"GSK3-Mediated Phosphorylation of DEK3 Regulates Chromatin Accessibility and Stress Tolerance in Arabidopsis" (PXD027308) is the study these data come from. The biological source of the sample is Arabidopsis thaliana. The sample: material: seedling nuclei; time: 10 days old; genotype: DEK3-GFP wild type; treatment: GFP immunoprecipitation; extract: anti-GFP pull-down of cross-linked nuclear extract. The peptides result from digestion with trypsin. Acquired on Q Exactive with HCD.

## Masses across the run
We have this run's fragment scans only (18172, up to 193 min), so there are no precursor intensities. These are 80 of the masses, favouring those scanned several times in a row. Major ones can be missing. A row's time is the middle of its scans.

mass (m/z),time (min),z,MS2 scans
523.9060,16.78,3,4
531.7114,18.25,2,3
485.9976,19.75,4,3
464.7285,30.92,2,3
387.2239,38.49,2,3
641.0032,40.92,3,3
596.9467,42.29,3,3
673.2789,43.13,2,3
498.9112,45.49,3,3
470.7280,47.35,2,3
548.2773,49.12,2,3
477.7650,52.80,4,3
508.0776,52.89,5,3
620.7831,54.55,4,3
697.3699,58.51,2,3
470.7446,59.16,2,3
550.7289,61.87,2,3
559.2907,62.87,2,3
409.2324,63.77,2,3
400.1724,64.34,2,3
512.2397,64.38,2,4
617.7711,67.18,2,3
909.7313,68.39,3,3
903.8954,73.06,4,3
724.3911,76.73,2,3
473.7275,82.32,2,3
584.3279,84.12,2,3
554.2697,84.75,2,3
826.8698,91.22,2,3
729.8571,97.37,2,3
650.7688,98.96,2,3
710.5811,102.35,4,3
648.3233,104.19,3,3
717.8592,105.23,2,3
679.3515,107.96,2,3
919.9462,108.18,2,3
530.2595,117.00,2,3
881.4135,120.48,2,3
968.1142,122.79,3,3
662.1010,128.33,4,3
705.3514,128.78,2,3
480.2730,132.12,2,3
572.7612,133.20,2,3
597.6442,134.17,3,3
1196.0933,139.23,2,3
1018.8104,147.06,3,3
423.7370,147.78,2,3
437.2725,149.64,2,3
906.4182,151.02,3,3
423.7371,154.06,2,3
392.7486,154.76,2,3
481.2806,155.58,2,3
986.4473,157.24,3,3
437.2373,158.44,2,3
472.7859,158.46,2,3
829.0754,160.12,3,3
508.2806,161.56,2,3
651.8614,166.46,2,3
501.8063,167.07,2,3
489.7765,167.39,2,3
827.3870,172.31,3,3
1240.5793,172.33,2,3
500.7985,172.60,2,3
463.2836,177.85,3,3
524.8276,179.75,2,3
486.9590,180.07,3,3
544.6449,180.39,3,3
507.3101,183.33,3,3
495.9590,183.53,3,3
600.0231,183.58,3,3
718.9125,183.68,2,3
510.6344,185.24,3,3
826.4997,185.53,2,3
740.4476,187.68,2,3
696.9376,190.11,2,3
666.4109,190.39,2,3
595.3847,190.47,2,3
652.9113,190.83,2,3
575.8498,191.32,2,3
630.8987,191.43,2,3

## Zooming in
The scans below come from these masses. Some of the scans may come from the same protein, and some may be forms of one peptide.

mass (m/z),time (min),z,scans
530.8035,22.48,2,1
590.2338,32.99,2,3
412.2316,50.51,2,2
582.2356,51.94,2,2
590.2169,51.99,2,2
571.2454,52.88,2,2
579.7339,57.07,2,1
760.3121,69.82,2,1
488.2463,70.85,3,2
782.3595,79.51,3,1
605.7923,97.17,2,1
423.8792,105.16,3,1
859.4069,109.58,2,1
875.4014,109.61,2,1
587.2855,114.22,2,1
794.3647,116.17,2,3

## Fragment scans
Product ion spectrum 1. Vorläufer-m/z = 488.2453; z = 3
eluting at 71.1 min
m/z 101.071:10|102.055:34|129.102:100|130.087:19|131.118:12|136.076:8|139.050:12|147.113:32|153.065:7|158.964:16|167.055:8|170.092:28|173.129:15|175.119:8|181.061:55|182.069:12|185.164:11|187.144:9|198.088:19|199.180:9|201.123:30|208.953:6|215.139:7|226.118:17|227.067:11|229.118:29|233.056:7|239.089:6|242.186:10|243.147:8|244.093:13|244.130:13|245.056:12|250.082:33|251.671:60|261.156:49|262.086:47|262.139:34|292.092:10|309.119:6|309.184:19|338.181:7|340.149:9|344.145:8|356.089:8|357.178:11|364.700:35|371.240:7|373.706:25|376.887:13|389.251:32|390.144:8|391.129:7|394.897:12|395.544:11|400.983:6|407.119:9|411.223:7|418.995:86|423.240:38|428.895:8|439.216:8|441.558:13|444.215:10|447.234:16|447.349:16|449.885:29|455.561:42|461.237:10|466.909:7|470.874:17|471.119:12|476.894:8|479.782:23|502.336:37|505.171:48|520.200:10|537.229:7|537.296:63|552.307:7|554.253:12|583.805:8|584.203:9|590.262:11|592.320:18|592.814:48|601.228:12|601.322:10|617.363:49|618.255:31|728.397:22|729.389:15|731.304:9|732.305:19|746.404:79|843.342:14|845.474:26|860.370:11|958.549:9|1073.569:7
Peak annotations: y1 +K (147.11), y2 +N (261.16), y3 +K (389.25), y4 +L (502.34), y4++ (251.67), y5 +D (617.36), y5++ (309.18), y6 +E (746.40), y6++ (373.71), y7 +V (845.47), y7++ (423.24), y8 +L (958.55), y8++ (479.78), y9++ +D (537.30), y10++ +Q (601.32), b2 +NM(+15.99) (262.09), b3 +Q (390.14), b4 +D (505.17), b5 +L (618.26), y1-H2O (129.10), y1-NH3 (130.09), y2-H2O (243.15), y2-NH3 (244.13), y3-H2O (371.24), y6-H2O (728.40), y6-H2O++ (364.70), y10-H2O++ (592.32), y10-NH3++ (592.81), b2-CH4SO (198.09), b2-NH3 (245.06), b5-CH4SO (554.25), b5-NH3 (601.23), a5 (590.26), p-CH4SO+++ (466.91), int. DL-CO (201.12), int. DL (229.12), int. LK (242.19), int. QD (244.09), int. VED (344.15), int. QDL (357.18), int. M(+15.99)QD (391.13), imm. Q (101.07), imm. E (102.06)
Proposed sequence: NM(+15.99)QDLVEDLKNK [99%]

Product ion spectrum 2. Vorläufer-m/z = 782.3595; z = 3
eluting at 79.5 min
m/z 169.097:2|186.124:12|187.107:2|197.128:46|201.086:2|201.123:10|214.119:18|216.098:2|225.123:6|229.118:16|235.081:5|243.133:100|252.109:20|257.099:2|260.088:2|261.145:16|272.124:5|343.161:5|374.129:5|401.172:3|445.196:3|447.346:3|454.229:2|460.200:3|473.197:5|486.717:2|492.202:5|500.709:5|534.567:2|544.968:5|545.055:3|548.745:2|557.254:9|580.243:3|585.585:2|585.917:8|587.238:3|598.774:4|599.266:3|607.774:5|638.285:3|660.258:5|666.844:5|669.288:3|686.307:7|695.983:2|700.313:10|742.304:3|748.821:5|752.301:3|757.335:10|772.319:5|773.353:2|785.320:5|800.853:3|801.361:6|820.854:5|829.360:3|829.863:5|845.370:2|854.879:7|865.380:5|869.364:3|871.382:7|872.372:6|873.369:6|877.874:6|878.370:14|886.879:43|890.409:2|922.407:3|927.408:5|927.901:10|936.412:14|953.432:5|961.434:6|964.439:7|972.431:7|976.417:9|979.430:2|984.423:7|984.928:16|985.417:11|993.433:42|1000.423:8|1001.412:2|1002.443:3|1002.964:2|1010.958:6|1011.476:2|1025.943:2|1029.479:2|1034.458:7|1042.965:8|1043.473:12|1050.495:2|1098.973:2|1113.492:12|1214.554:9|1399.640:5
Peak annotations: y2 +EI (261.15), b2 +NH (252.11), b5 +KEE (638.29), b6 +M(+15.99) (785.32), b7 +S (872.37), b8 +Q (1000.42), b8++ (500.71), b9 +L (1113.49), b9++ (557.25), b10 +T (1214.55), b10++ (607.77), b12 +GQ (1399.64), b12++ (700.31), b13++ +N (757.34), b14++ +S (800.85), b15++ +G (829.36), b16++ +D (886.88), b17++ +V (936.41), b18++ +N (993.43), b19++ +V (1042.97), y2-H2O (243.13), b2-NH3 (235.08), b8-NH3++ (492.20), b9-NH3++ (548.75), b10-H2O++ (598.77), b10-NH3++ (599.27), b13-NH3++ (748.82), b15-NH3++ (820.85), b16-H2O++ (877.87), b16-NH3++ (878.37), b17-H2O++ (927.41), b17-NH3++ (927.90), b18-H2O++ (984.42), b18-NH3++ (984.93), b19-NH3++ (1034.46), b20-NH3++ (1098.97), int. VN-CO (186.12), int. VE-CO (201.12), int. VN (214.12), int. SQ (216.10), int. VE (229.12), int. SGD (260.09), int. GDV (272.12), int. NVE (343.16), int. NSGD (374.13), b15++ 13C (829.86), b7 13C (873.37), b19++ 13C (1043.47)
Proposed sequence: NHKEEM(+15.99)SQLTGQNSGDVNVEI [99%]

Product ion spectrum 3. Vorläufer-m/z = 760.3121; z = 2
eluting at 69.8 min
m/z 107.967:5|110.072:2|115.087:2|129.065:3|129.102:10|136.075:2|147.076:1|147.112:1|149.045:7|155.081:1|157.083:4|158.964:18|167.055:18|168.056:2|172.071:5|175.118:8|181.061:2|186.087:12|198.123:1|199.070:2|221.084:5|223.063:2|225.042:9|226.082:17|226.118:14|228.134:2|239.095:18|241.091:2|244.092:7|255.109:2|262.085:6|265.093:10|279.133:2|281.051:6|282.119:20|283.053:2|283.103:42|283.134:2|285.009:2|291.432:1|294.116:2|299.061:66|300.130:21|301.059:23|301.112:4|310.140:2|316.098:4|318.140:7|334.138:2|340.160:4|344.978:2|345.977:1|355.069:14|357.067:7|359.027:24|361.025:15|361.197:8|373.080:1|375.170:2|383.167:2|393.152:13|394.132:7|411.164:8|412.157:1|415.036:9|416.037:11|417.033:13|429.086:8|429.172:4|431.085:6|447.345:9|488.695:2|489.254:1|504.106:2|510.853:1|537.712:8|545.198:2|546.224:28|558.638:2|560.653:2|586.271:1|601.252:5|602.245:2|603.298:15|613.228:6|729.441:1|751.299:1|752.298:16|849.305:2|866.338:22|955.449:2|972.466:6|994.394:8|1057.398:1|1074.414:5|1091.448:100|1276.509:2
Peak annotations: y1 +R (175.12), y2 +W (361.20), y3 +Q (489.25), y5 +GG (603.30), y6 +C[+45.9877] (752.30), y7 +N (866.34), y8 +Q (994.39), y9 +P (1091.45), y9++ (546.22), b2 +EN (244.09), b3 +G (301.11), b4 +Q (429.17), y5-NH3 (586.27), y7-NH3 (849.31), y9-NH3 (1074.41), y9-NH3++ (537.71), b2-H2O (226.08), b3-H2O (283.10), b4-H2O (411.16), p-H2O++ (751.30), int. NGQ (300.13), int. PQN (340.16)
Proposed sequence: ENGQPQNC[+45.9877]GGQWR [90%]

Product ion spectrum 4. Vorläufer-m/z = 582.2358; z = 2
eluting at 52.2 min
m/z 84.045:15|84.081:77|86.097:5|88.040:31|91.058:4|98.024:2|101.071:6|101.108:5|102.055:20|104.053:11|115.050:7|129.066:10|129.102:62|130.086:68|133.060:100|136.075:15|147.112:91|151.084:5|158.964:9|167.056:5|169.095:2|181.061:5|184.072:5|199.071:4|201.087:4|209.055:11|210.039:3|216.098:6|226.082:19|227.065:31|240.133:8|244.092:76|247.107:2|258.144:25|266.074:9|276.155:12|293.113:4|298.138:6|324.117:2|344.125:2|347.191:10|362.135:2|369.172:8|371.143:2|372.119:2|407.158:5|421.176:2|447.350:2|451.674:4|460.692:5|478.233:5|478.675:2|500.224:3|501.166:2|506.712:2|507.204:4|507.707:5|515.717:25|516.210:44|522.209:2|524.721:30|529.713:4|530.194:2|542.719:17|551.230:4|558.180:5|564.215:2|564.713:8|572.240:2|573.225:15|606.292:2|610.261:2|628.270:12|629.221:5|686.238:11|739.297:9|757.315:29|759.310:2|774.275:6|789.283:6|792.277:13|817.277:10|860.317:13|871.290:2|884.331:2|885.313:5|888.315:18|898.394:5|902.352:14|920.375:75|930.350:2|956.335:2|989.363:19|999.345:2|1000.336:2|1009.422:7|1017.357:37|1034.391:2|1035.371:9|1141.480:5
Peak annotations: y1 +K (147.11), y2 +E (276.16), y3 +A (347.19), y4 +M (478.23), y5 +Q (606.29), y6 +E(+21.98) (757.32), y7 +Y (920.38), y7++ (460.69), y8++ +Q (524.72), b2 +DQ (244.09), b3 +Y (407.16), b4 +E(+21.98) (558.18), b5 +Q (686.24), b6 +M (817.28), b7 +A (888.32), b8 +E (1017.36), y1-H2O (129.10), y1-NH3 (130.09), y2-H2O (258.14), y6-H2O (739.30), y8-H2O++ (515.72), y8-NH3++ (516.21), b2-H2O (226.08), b2-NH3 (227.07), b7-NH3 (871.29), b8-H2O (999.35), b8-NH3 (1000.34), a1 (88.04), a2 (216.10), a6 (789.28), a7 (860.32), a8 (989.36), p-H2O++ (573.23), int. AE (201.09), imm. E-H2O (84.05), imm. K-NH3 (84.08), imm. Q (101.07), imm. K (101.11), imm. E (102.06), imm. M (104.05), imm. Y (136.08)
Proposed sequence: DQYEQMAEK and a sodium ion in place of a proton (+21.982 Da), position not fixed by the fragments [90%]

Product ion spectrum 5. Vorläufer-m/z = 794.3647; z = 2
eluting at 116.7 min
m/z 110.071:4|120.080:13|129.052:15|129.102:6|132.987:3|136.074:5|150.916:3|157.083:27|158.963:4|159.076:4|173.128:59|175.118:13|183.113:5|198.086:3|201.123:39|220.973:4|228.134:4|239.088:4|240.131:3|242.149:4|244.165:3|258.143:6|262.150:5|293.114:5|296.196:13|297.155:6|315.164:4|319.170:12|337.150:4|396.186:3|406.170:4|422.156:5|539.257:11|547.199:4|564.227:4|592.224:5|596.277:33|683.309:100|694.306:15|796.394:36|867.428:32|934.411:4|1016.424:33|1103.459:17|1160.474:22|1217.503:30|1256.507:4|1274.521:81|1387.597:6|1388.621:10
Peak annotations: y1 +R (175.12), y2 +S (262.15), y3 +G (319.17), y5 +GY (539.26), y6 +G (596.28), y7 +S (683.31), y8 +I (796.39), y9 +A (867.43), y10 +C[+45.9877] (1016.42), y11 +S (1103.46), y12 +G (1160.47), y13 +G (1217.50), y14 +G (1274.52), y15 +I (1387.60), y15++ (694.31), b2 +IS (201.12), y14-H2O (1256.51), b2-H2O (183.11), b3-H2O (296.20), a2 (173.13), int. IGG (228.13), int. SIG-H2O (240.13), int. SIG (258.14), int. SIGG (315.16), imm. Y (136.07)
Proposed sequence: ISIGGGSC[+45.9877]AISGGYGSR [90%]

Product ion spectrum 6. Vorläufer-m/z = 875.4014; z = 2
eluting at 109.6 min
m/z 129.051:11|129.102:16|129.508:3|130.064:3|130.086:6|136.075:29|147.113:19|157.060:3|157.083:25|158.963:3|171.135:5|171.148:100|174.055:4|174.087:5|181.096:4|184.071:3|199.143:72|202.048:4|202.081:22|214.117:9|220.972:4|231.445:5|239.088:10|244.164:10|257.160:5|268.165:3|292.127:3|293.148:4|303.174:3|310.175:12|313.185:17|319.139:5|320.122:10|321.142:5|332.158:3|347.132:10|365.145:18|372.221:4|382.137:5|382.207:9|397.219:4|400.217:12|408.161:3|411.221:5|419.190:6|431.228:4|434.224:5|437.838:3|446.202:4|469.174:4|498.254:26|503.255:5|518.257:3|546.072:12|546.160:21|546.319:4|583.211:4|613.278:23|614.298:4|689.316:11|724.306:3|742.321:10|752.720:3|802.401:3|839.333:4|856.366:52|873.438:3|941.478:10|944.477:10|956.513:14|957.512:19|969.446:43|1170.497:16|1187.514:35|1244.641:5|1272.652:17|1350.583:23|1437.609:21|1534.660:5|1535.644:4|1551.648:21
Peak annotations: y1 +K (147.11), y2 +Y (310.18), y3 +T (411.22), y4 +S (498.25), y5 +D (613.28), y6 +E (742.32), y7 +N (856.37), y8 +L (969.45), y9 +W(+31.99) (1187.51), y10 +Y (1350.58), y11 +S (1437.61), y12 +N (1551.65), b2 +VV (199.14), b3 +N (313.19), b4 +S (400.22), y1-H2O (129.10), y1-NH3 (130.09), y2-NH3 (293.15), y6-H2O (724.31), y7-NH3 (839.33), y9-NH3 (1170.50), b4-H2O (382.21), a2 (171.15), a4 (372.22), int. NS-CO (174.09), int. NS-H2O (184.07), int. NS (202.08), int. VN (214.12), int. W(+31.99)L (332.16), int. NSY-H2O (347.13), int. NSY (365.15), int. YW(+31.99) (382.14), int. W(+31.99)LN (446.20), int. NSYW(+31.99) (583.21), imm. Y (136.08)
Proposed sequence: VVNSYW(+31.99)LNEDSTYK [90%]
Protein: Large ribosomal subunit protein eL15z (RPL15A, O23515) (or a close relative)

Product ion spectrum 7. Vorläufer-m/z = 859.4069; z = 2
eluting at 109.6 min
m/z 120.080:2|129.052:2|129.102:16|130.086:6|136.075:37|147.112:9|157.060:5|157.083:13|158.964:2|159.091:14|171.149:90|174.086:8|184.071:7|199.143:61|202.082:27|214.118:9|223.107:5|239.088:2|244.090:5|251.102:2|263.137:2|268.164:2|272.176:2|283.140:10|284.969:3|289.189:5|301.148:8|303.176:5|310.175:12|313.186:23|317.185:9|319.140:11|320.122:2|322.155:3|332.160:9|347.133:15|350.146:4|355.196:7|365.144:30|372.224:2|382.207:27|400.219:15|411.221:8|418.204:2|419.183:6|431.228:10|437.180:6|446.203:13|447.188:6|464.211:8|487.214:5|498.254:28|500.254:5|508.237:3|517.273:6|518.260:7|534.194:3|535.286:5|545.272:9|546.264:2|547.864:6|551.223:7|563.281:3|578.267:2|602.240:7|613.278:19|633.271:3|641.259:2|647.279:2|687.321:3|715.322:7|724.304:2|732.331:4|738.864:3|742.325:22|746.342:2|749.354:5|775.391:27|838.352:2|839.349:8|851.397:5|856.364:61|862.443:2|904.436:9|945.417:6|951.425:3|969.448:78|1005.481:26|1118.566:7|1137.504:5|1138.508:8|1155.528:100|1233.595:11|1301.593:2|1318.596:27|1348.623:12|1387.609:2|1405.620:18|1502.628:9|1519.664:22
Compared with scan 6, this peptide measures about 31.99 Da lighter. Recurring here: that scan's y1, y2, y3, y4, y5, y6, y7 and y8. Shifted by that mass: scan 6's y9 to 1155.53, y10 to 1318.60, y11 to 1405.62, y12 to 1519.66.
Peak annotations: y1 +K (147.11), y2 +Y (310.18), y3 +T (411.22), y4 +S (498.25), y5 +D (613.28), y6 +E (742.33), y7 +N (856.36), y8 +L (969.45), y9 +W (1155.53), y9++ (578.27), y10 +Y (1318.60), y11 +S (1405.62), y12 +N (1519.66), b2 +VV (199.14), b3 +N (313.19), b4 +S (400.22), b5 +Y (563.28), b6 +W (749.35), b7 +L (862.44), y1-H2O (129.10), y1-NH3 (130.09), y7-H2O (838.35), y9-NH3 (1138.51), y11-H2O (1387.61), y12-NH3 (1502.63), b4-H2O (382.21), b5-H2O (545.27), b6-NH3 (732.33), a2 (171.15), a4 (372.22), a5 (535.29), int. NS-CO (174.09), int. NS-H2O (184.07), int. NS (202.08), int. VN (214.12), int. SY-CO (223.11), int. NE (244.09), int. SY (251.10), int. VNS-H2O (283.14), int. VNS (301.15), int. YW-CO (322.16), int. NSY-H2O (347.13), int. YW (350.15), int. NSY (365.14), int. SYW (437.18), int. VNSY (464.21), int. NSYW (551.22), imm. Y (136.08), imm. W (159.09)
Proposed sequence: VVNSYWLNEDSTYK [99%]
Protein: Large ribosomal subunit protein eL15z (RPL15A, O23515) (or a close relative)

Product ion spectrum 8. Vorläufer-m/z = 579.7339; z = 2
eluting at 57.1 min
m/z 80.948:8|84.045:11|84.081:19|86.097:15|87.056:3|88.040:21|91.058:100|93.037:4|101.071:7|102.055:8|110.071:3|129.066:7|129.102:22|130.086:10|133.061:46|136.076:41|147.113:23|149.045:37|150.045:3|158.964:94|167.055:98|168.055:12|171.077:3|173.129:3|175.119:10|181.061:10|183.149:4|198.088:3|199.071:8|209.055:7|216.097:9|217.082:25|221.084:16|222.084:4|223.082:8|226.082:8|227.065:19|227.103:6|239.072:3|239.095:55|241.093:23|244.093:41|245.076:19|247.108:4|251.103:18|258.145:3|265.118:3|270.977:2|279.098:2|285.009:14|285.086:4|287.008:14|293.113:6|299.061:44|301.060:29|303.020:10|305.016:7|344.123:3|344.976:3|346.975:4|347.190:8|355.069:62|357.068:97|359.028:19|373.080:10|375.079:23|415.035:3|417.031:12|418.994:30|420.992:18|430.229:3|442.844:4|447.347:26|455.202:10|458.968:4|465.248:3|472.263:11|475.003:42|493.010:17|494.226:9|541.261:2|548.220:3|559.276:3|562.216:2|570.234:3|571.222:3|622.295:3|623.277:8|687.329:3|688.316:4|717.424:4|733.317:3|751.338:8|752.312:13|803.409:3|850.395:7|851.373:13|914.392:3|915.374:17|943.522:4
Compared with scan 4, the neutral mass is about 5.00 Da lighter. Shared peaks include that scan's b2, y1 and y3. Moved by the same mass: scan 4's y6 to 752.31, y7 to 915.37.
Peak annotations: y1 +K (147.11), y3 +AE (347.19), y4 +M(+15.99) (494.23), y5 +Q(+0.98) (623.28), y6 +E (752.31), y7 +Y (915.37), b2 +DQ (244.09), y1-H2O (129.10), y1-NH3 (130.09), y2-H2O (258.15), y4-CH4SO (430.23), y6-CH4SO (688.32), y7-CH4SO (851.37), b2-H2O (226.08), b2-NH3 (227.07), a1 (88.04), a2 (216.10), p-NH3++ (571.22), imm. E-H2O (84.05), imm. K-NH3 (84.08), imm. Q (101.07), imm. E (102.06), imm. Y (136.08)
Proposed sequence: DQYEQ(+0.98)M(+15.99)AEK [85%]

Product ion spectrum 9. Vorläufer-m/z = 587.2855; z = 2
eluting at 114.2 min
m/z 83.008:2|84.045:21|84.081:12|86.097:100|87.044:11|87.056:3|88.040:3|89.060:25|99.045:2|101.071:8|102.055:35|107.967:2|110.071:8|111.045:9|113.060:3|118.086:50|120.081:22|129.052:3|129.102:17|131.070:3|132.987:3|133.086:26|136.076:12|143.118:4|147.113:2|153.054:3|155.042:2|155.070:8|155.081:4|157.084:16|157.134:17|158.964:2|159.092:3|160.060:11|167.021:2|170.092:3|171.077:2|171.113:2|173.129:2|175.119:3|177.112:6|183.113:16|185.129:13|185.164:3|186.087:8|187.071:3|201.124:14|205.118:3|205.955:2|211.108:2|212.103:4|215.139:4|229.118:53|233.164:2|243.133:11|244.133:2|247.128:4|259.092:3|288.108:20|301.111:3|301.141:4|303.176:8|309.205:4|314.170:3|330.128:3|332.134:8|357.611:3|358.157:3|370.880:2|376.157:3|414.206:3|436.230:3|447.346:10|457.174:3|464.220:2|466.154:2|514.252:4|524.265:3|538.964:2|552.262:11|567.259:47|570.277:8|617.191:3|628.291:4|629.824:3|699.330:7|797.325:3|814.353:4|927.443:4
Peak annotations: y1 +V (118.09), y2 +E (247.13), b2 +AL (185.13), b3 +E (314.17), b5 +EA (514.25), b6 +N (628.29), b7 +A (699.33), b8 +D (814.35), b9 +L (927.44), y2-H2O (229.12), b8-NH3 (797.33), a2 (157.13), int. EEA (330.13), imm. E-H2O (84.05), imm. L/I (86.10), imm. N (87.06), imm. D (88.04), imm. E (102.06)
Proposed sequence: ALEEANADLEV [99%]

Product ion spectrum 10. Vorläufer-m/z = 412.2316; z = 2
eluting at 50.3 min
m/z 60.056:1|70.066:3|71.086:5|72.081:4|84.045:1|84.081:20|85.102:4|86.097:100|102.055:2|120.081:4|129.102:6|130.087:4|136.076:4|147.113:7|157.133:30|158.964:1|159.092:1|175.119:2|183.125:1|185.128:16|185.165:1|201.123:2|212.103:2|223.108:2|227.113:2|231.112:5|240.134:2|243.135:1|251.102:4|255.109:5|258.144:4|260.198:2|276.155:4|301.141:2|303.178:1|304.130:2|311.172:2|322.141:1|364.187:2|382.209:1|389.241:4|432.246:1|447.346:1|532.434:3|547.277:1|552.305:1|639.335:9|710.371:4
Peak annotations: -
Proposed sequence: no peptide assigned

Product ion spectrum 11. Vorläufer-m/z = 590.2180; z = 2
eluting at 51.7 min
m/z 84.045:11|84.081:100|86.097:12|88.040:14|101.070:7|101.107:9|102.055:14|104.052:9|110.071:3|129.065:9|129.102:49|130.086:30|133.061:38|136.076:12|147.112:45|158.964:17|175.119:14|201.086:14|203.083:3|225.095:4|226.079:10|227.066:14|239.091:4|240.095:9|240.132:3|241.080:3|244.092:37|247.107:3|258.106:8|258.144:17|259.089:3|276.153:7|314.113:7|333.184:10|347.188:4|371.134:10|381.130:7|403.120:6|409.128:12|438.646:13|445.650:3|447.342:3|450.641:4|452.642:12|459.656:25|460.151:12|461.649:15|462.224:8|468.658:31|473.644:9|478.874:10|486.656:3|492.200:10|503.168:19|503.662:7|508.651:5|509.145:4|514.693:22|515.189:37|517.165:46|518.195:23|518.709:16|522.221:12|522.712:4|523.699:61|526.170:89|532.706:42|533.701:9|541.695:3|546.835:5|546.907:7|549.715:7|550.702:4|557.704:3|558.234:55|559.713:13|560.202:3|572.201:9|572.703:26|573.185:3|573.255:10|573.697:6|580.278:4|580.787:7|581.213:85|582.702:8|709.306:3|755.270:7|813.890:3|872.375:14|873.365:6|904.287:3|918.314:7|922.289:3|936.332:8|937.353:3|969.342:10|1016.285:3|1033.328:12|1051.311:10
Compared with scan 4, this peptide measures about 15.96 Da heavier. The peaks in common include that scan's b2, y1, y2 and y3. Moved by the same mass, divided by the ion's charge: scan 4's b7 to 904.29, b8 to 1033.33, y7 to 936.33, y8++ to 532.71.
Peak annotations: y1 +K (147.11), y2 +E (276.15), y3 +A (347.19), y7 (936.33), y8++ +Q (532.71), b2 +DQ (244.09), b7 (904.29), b8 +E (1033.33), y1-H2O (129.10), y1-NH3 (130.09), y2-H2O (258.14), y6-H2O (755.27), y8-H2O++ (523.70), b2-H2O (226.08), b2-NH3 (227.07), b8-NH3 (1016.29), a1 (88.04), p-H2O++ (581.21), imm. E-H2O (84.05), imm. K-NH3 (84.08), imm. Q (101.07), imm. K (101.11), imm. E (102.06), imm. M (104.05), imm. Y (136.08)
Proposed sequence: DQYEQMAEK, carrying a calcium ion in place of two protons (+37.947 Da) at an undetermined site [90%]

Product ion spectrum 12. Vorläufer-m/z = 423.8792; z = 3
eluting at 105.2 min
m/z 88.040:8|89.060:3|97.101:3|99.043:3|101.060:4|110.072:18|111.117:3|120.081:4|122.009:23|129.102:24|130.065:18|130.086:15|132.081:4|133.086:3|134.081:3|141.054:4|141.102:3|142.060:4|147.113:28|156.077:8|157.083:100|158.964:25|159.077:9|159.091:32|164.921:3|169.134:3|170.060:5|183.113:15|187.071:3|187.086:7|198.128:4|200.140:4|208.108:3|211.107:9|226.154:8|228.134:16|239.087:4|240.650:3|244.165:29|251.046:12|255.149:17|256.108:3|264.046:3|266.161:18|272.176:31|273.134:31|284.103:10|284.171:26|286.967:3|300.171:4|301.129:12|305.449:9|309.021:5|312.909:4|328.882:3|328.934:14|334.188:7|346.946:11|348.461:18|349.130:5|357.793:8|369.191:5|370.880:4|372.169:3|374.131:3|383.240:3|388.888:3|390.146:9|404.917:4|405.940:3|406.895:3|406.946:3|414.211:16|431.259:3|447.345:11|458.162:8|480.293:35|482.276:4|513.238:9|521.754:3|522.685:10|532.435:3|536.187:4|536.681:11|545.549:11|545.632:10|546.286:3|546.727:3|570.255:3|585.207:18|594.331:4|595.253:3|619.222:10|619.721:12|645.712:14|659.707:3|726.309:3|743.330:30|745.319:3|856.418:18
Peak annotations: y1 +K (147.11), y2 +H (284.17), y3 +V (383.24), y4 +P (480.29), y4++ (240.65), y5 +N (594.33), y6 +C[+45.9877] (743.33), y6++ (372.17), y7 +I (856.42), y8++ +W (521.75), b2 +IN (228.13), b3 +W (414.21), y1-H2O (129.10), y1-NH3 (130.09), y2-H2O (266.16), y6-NH3 (726.31), y8-NH3++ (513.24), y9-NH3++ (570.26), b2-NH3 (211.11), a2 (200.14), int. PVH (334.19), imm. H (110.07), imm. W (159.09)
Proposed sequence: INWIC[+45.9877]NPVHK [90%]
Protein: Large ribosomal subunit protein eL15z (RPL15A, O23515) (or a close relative)

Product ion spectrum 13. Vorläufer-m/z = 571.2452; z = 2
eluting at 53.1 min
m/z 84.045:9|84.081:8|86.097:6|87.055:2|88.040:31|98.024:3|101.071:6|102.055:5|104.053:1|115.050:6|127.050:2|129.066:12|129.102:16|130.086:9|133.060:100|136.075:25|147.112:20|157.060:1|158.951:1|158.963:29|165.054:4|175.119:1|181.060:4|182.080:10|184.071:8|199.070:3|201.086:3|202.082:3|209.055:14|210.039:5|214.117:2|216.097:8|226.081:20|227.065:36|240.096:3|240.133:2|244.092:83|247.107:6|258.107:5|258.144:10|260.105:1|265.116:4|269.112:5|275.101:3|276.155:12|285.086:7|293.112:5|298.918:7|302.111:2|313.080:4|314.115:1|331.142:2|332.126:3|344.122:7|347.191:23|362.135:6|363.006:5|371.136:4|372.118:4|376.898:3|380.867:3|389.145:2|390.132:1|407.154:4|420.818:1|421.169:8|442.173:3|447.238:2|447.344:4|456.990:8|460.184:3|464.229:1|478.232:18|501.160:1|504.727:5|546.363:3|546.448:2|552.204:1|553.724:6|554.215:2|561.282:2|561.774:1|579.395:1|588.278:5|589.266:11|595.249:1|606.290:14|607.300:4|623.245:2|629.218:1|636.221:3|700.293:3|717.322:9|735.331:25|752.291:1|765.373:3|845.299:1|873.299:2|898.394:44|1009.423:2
Compared with scan 4, the neutral mass is about 21.98 Da lighter. Shared peaks include that scan's b2, b3, y1, y2, y3, y4 and y5. Moved by the same mass: scan 4's y6 to 735.33, y7 to 898.39.
Peak annotations: y1 +K (147.11), y2 +E (276.16), y3 +A (347.19), y4 +M (478.23), y5 +Q (606.29), y6 +E (735.33), y7 +Y (898.39), b2 +DQ (244.09), b3 +Y (407.15), y1-H2O (129.10), y1-NH3 (130.09), y2-H2O (258.14), y5-H2O (588.28), y5-NH3 (589.27), y6-H2O (717.32), y8-NH3 (1009.42), y8-H2O++ (504.73), b2-H2O (226.08), b2-NH3 (227.07), b3-H2O (389.15), b3-NH3 (390.13), a1 (88.04), a2 (216.10), int. AE (201.09), int. EQ-H2O (240.10), int. EQ (258.11), int. QM (260.11), int. YE-CO (265.12), int. YE-H2O (275.10), int. YE (293.11), int. MAE-H2O (314.12), int. QMA (331.14), int. MAE (332.13), int. QYE (421.17), int. EQMA (460.18), imm. E-H2O (84.05), imm. K-NH3 (84.08), imm. Q (101.07), imm. E (102.06), imm. M (104.05), imm. Y (136.08)
Proposed sequence: DQYEQMAEK [99%]

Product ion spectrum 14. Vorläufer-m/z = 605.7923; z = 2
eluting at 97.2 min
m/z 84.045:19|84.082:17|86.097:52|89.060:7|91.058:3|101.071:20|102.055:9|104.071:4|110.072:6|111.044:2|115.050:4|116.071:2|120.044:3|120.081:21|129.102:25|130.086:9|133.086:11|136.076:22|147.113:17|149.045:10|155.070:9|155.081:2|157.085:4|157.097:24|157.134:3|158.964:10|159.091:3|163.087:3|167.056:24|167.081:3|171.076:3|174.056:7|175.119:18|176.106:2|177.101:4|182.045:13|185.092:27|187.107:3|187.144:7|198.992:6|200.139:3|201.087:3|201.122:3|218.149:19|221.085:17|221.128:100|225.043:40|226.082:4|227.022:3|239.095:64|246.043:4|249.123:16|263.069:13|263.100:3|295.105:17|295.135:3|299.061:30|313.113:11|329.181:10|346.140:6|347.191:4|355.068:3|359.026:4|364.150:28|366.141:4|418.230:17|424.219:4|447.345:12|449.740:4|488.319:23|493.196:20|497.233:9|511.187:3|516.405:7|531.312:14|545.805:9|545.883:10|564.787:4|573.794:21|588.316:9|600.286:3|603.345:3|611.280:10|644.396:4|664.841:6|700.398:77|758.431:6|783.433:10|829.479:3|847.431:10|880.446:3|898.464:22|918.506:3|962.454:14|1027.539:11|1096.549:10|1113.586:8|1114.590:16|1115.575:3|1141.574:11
Peak annotations: y1 +R (175.12), y4 +SLI (488.32), y5 +D (603.35), y6 +P (700.40), y7 +M(+15.99) (847.43), y7++ (424.22), y8 +D (962.45), b2 +TF (249.12), b3 +D (364.15), b4 +M(+15.99) (511.19), y7-CH4SO (783.43), y8-CH4SO (898.46), b3-H2O (346.14), a2 (221.13), p-CH4SO++ (573.79), imm. L/I (86.10), imm. F (120.08)
Proposed sequence: TFDM(+15.99)PDSLIR [99%]
Protein: BAG family molecular chaperone regulator 7 (BAG7, Q9LVA0)

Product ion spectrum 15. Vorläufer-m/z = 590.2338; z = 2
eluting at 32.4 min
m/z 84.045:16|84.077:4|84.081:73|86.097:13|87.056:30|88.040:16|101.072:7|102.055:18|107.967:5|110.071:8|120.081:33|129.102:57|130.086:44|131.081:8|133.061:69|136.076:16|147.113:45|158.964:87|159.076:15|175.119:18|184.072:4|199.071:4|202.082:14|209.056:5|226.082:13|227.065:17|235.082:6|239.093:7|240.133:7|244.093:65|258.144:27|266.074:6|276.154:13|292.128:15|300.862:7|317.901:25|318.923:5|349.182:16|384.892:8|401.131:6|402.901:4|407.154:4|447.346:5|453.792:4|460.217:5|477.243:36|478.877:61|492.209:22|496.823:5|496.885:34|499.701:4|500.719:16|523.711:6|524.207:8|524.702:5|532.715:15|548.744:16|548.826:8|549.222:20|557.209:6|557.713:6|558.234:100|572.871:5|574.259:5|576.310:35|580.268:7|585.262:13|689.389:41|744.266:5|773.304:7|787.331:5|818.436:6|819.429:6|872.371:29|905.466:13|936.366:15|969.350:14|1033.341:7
Against scan 4, this peptide measures about 16.00 Da heavier. Shared peaks include that scan's b2, b3, y1 and y2. Shifted by that mass, divided by the ion's charge: that scan's b8 to 1033.34, y6 to 773.30, y7 to 936.37, y8++ to 532.72.
Peak annotations: y1 +K (147.11), y2 +E (276.15), y6 (773.30), y7 +Y (936.37), y8++ +Q (532.72), b2 +DQ (244.09), b3 +Y (407.15), b8 (1033.34), y1-H2O (129.10), y1-NH3 (130.09), y2-H2O (258.14), y7-CH4SO (872.37), y8-CH4SO++ (500.72), y8-H2O++ (523.71), y8-NH3++ (524.21), b2-H2O (226.08), b2-NH3 (227.07), b8-CH4SO (969.35), a1 (88.04), p-CH4SO++ (558.23), imm. E-H2O (84.05), imm. K-NH3 (84.08), imm. Q (101.07), imm. E (102.06), imm. Y (136.08)
Proposed sequence: DQYEQM(+15.99)AEK with a sodium ion in place of a proton (+21.982 Da) (unlocalised) [90%]

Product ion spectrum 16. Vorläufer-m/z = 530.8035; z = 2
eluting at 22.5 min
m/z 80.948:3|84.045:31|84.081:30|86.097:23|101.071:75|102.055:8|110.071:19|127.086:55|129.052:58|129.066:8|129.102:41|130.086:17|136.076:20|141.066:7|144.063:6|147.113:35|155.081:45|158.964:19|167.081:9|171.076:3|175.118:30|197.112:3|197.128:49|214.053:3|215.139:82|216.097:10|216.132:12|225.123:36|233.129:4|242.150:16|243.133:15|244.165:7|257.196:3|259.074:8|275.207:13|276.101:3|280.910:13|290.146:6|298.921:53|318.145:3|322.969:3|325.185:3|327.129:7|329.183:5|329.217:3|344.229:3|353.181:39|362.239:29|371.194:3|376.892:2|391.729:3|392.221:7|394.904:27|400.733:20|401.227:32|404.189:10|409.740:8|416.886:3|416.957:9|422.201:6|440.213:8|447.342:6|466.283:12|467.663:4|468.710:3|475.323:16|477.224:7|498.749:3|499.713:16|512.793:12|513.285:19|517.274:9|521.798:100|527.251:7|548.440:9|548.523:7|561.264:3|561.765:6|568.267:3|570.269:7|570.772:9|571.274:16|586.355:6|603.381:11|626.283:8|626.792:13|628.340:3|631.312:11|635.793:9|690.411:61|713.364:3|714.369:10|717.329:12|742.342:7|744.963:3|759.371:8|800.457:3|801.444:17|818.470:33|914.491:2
Peak annotations: y1 +K (147.11), y2 +K (275.21), y3 +S (362.24), y4 +L (475.32), y5 +Q (603.38), y6 +S (690.41), y7 +Q (818.47), y7++ (409.74), y8++ +L (466.28), b2 +EL (243.13), b3 +Q (371.19), b8 (914.49), y1-H2O (129.10), y1-NH3 (130.09), y2-H2O (257.20), y3-H2O (344.23), y5-NH3 (586.36), y7-H2O (800.46), y7-NH3 (801.44), y7-H2O++ (400.73), y7-NH3++ (401.23), b2-H2O (225.12), b3-H2O (353.18), b4-H2O (440.21), b5-H2O (568.27), a1 (102.06), a2 (215.14), p-H2O++ (521.80), int. LQS (329.18), int. LSK (329.22), imm. E-H2O (84.05), imm. K-NH3 (84.08), imm. L/I (86.10), imm. Q (101.07)
Proposed sequence: ELQSQLSKK [99%]

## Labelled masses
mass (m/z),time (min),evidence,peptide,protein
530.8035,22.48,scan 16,ELQSQLSKK,-
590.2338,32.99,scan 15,DQYEQM(+15.99)AEK with a sodium ion in place of a proton (+21.982 Da) (unlocalised),-
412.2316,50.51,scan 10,not assigned,-
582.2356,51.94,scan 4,"DQYEQMAEK plus a sodium ion in place of a proton (+21.982 Da), site not determined",-
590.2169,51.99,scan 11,"DQYEQMAEK, carrying a calcium ion in place of two protons (+37.947 Da) at an undetermined site",-
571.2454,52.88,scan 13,DQYEQMAEK,-
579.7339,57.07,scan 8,DQYEQ(+0.98)M(+15.99)AEK,-
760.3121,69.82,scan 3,ENGQPQNC[+45.9877]GGQWR,-
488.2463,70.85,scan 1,NM(+15.99)QDLVEDLKNK,-
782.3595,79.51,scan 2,NHKEEM(+15.99)SQLTGQNSGDVNVEI,-
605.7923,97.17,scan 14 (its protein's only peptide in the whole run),TFDM(+15.99)PDSLIR,BAG7 (rests on one peptide)
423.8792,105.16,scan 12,INWIC[+45.9877]NPVHK,RPL15A (or a close relative)
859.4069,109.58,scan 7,VVNSYWLNEDSTYK,RPL15A (or a close relative)
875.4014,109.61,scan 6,VVNSYW(+31.99)LNEDSTYK,RPL15A (or a close relative)
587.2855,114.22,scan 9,ALEEANADLEV,-
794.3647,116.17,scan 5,ISIGGGSC[+45.9877]AISGGYGSR,-

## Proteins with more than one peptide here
- Scans 6, 7 and 12: 2 peptides of Large ribosomal subunit protein eL15z (RPL15A, O23515). These scans cover residues 115-128 and 148-157 of its 204 residues. Each could also come from a close relative.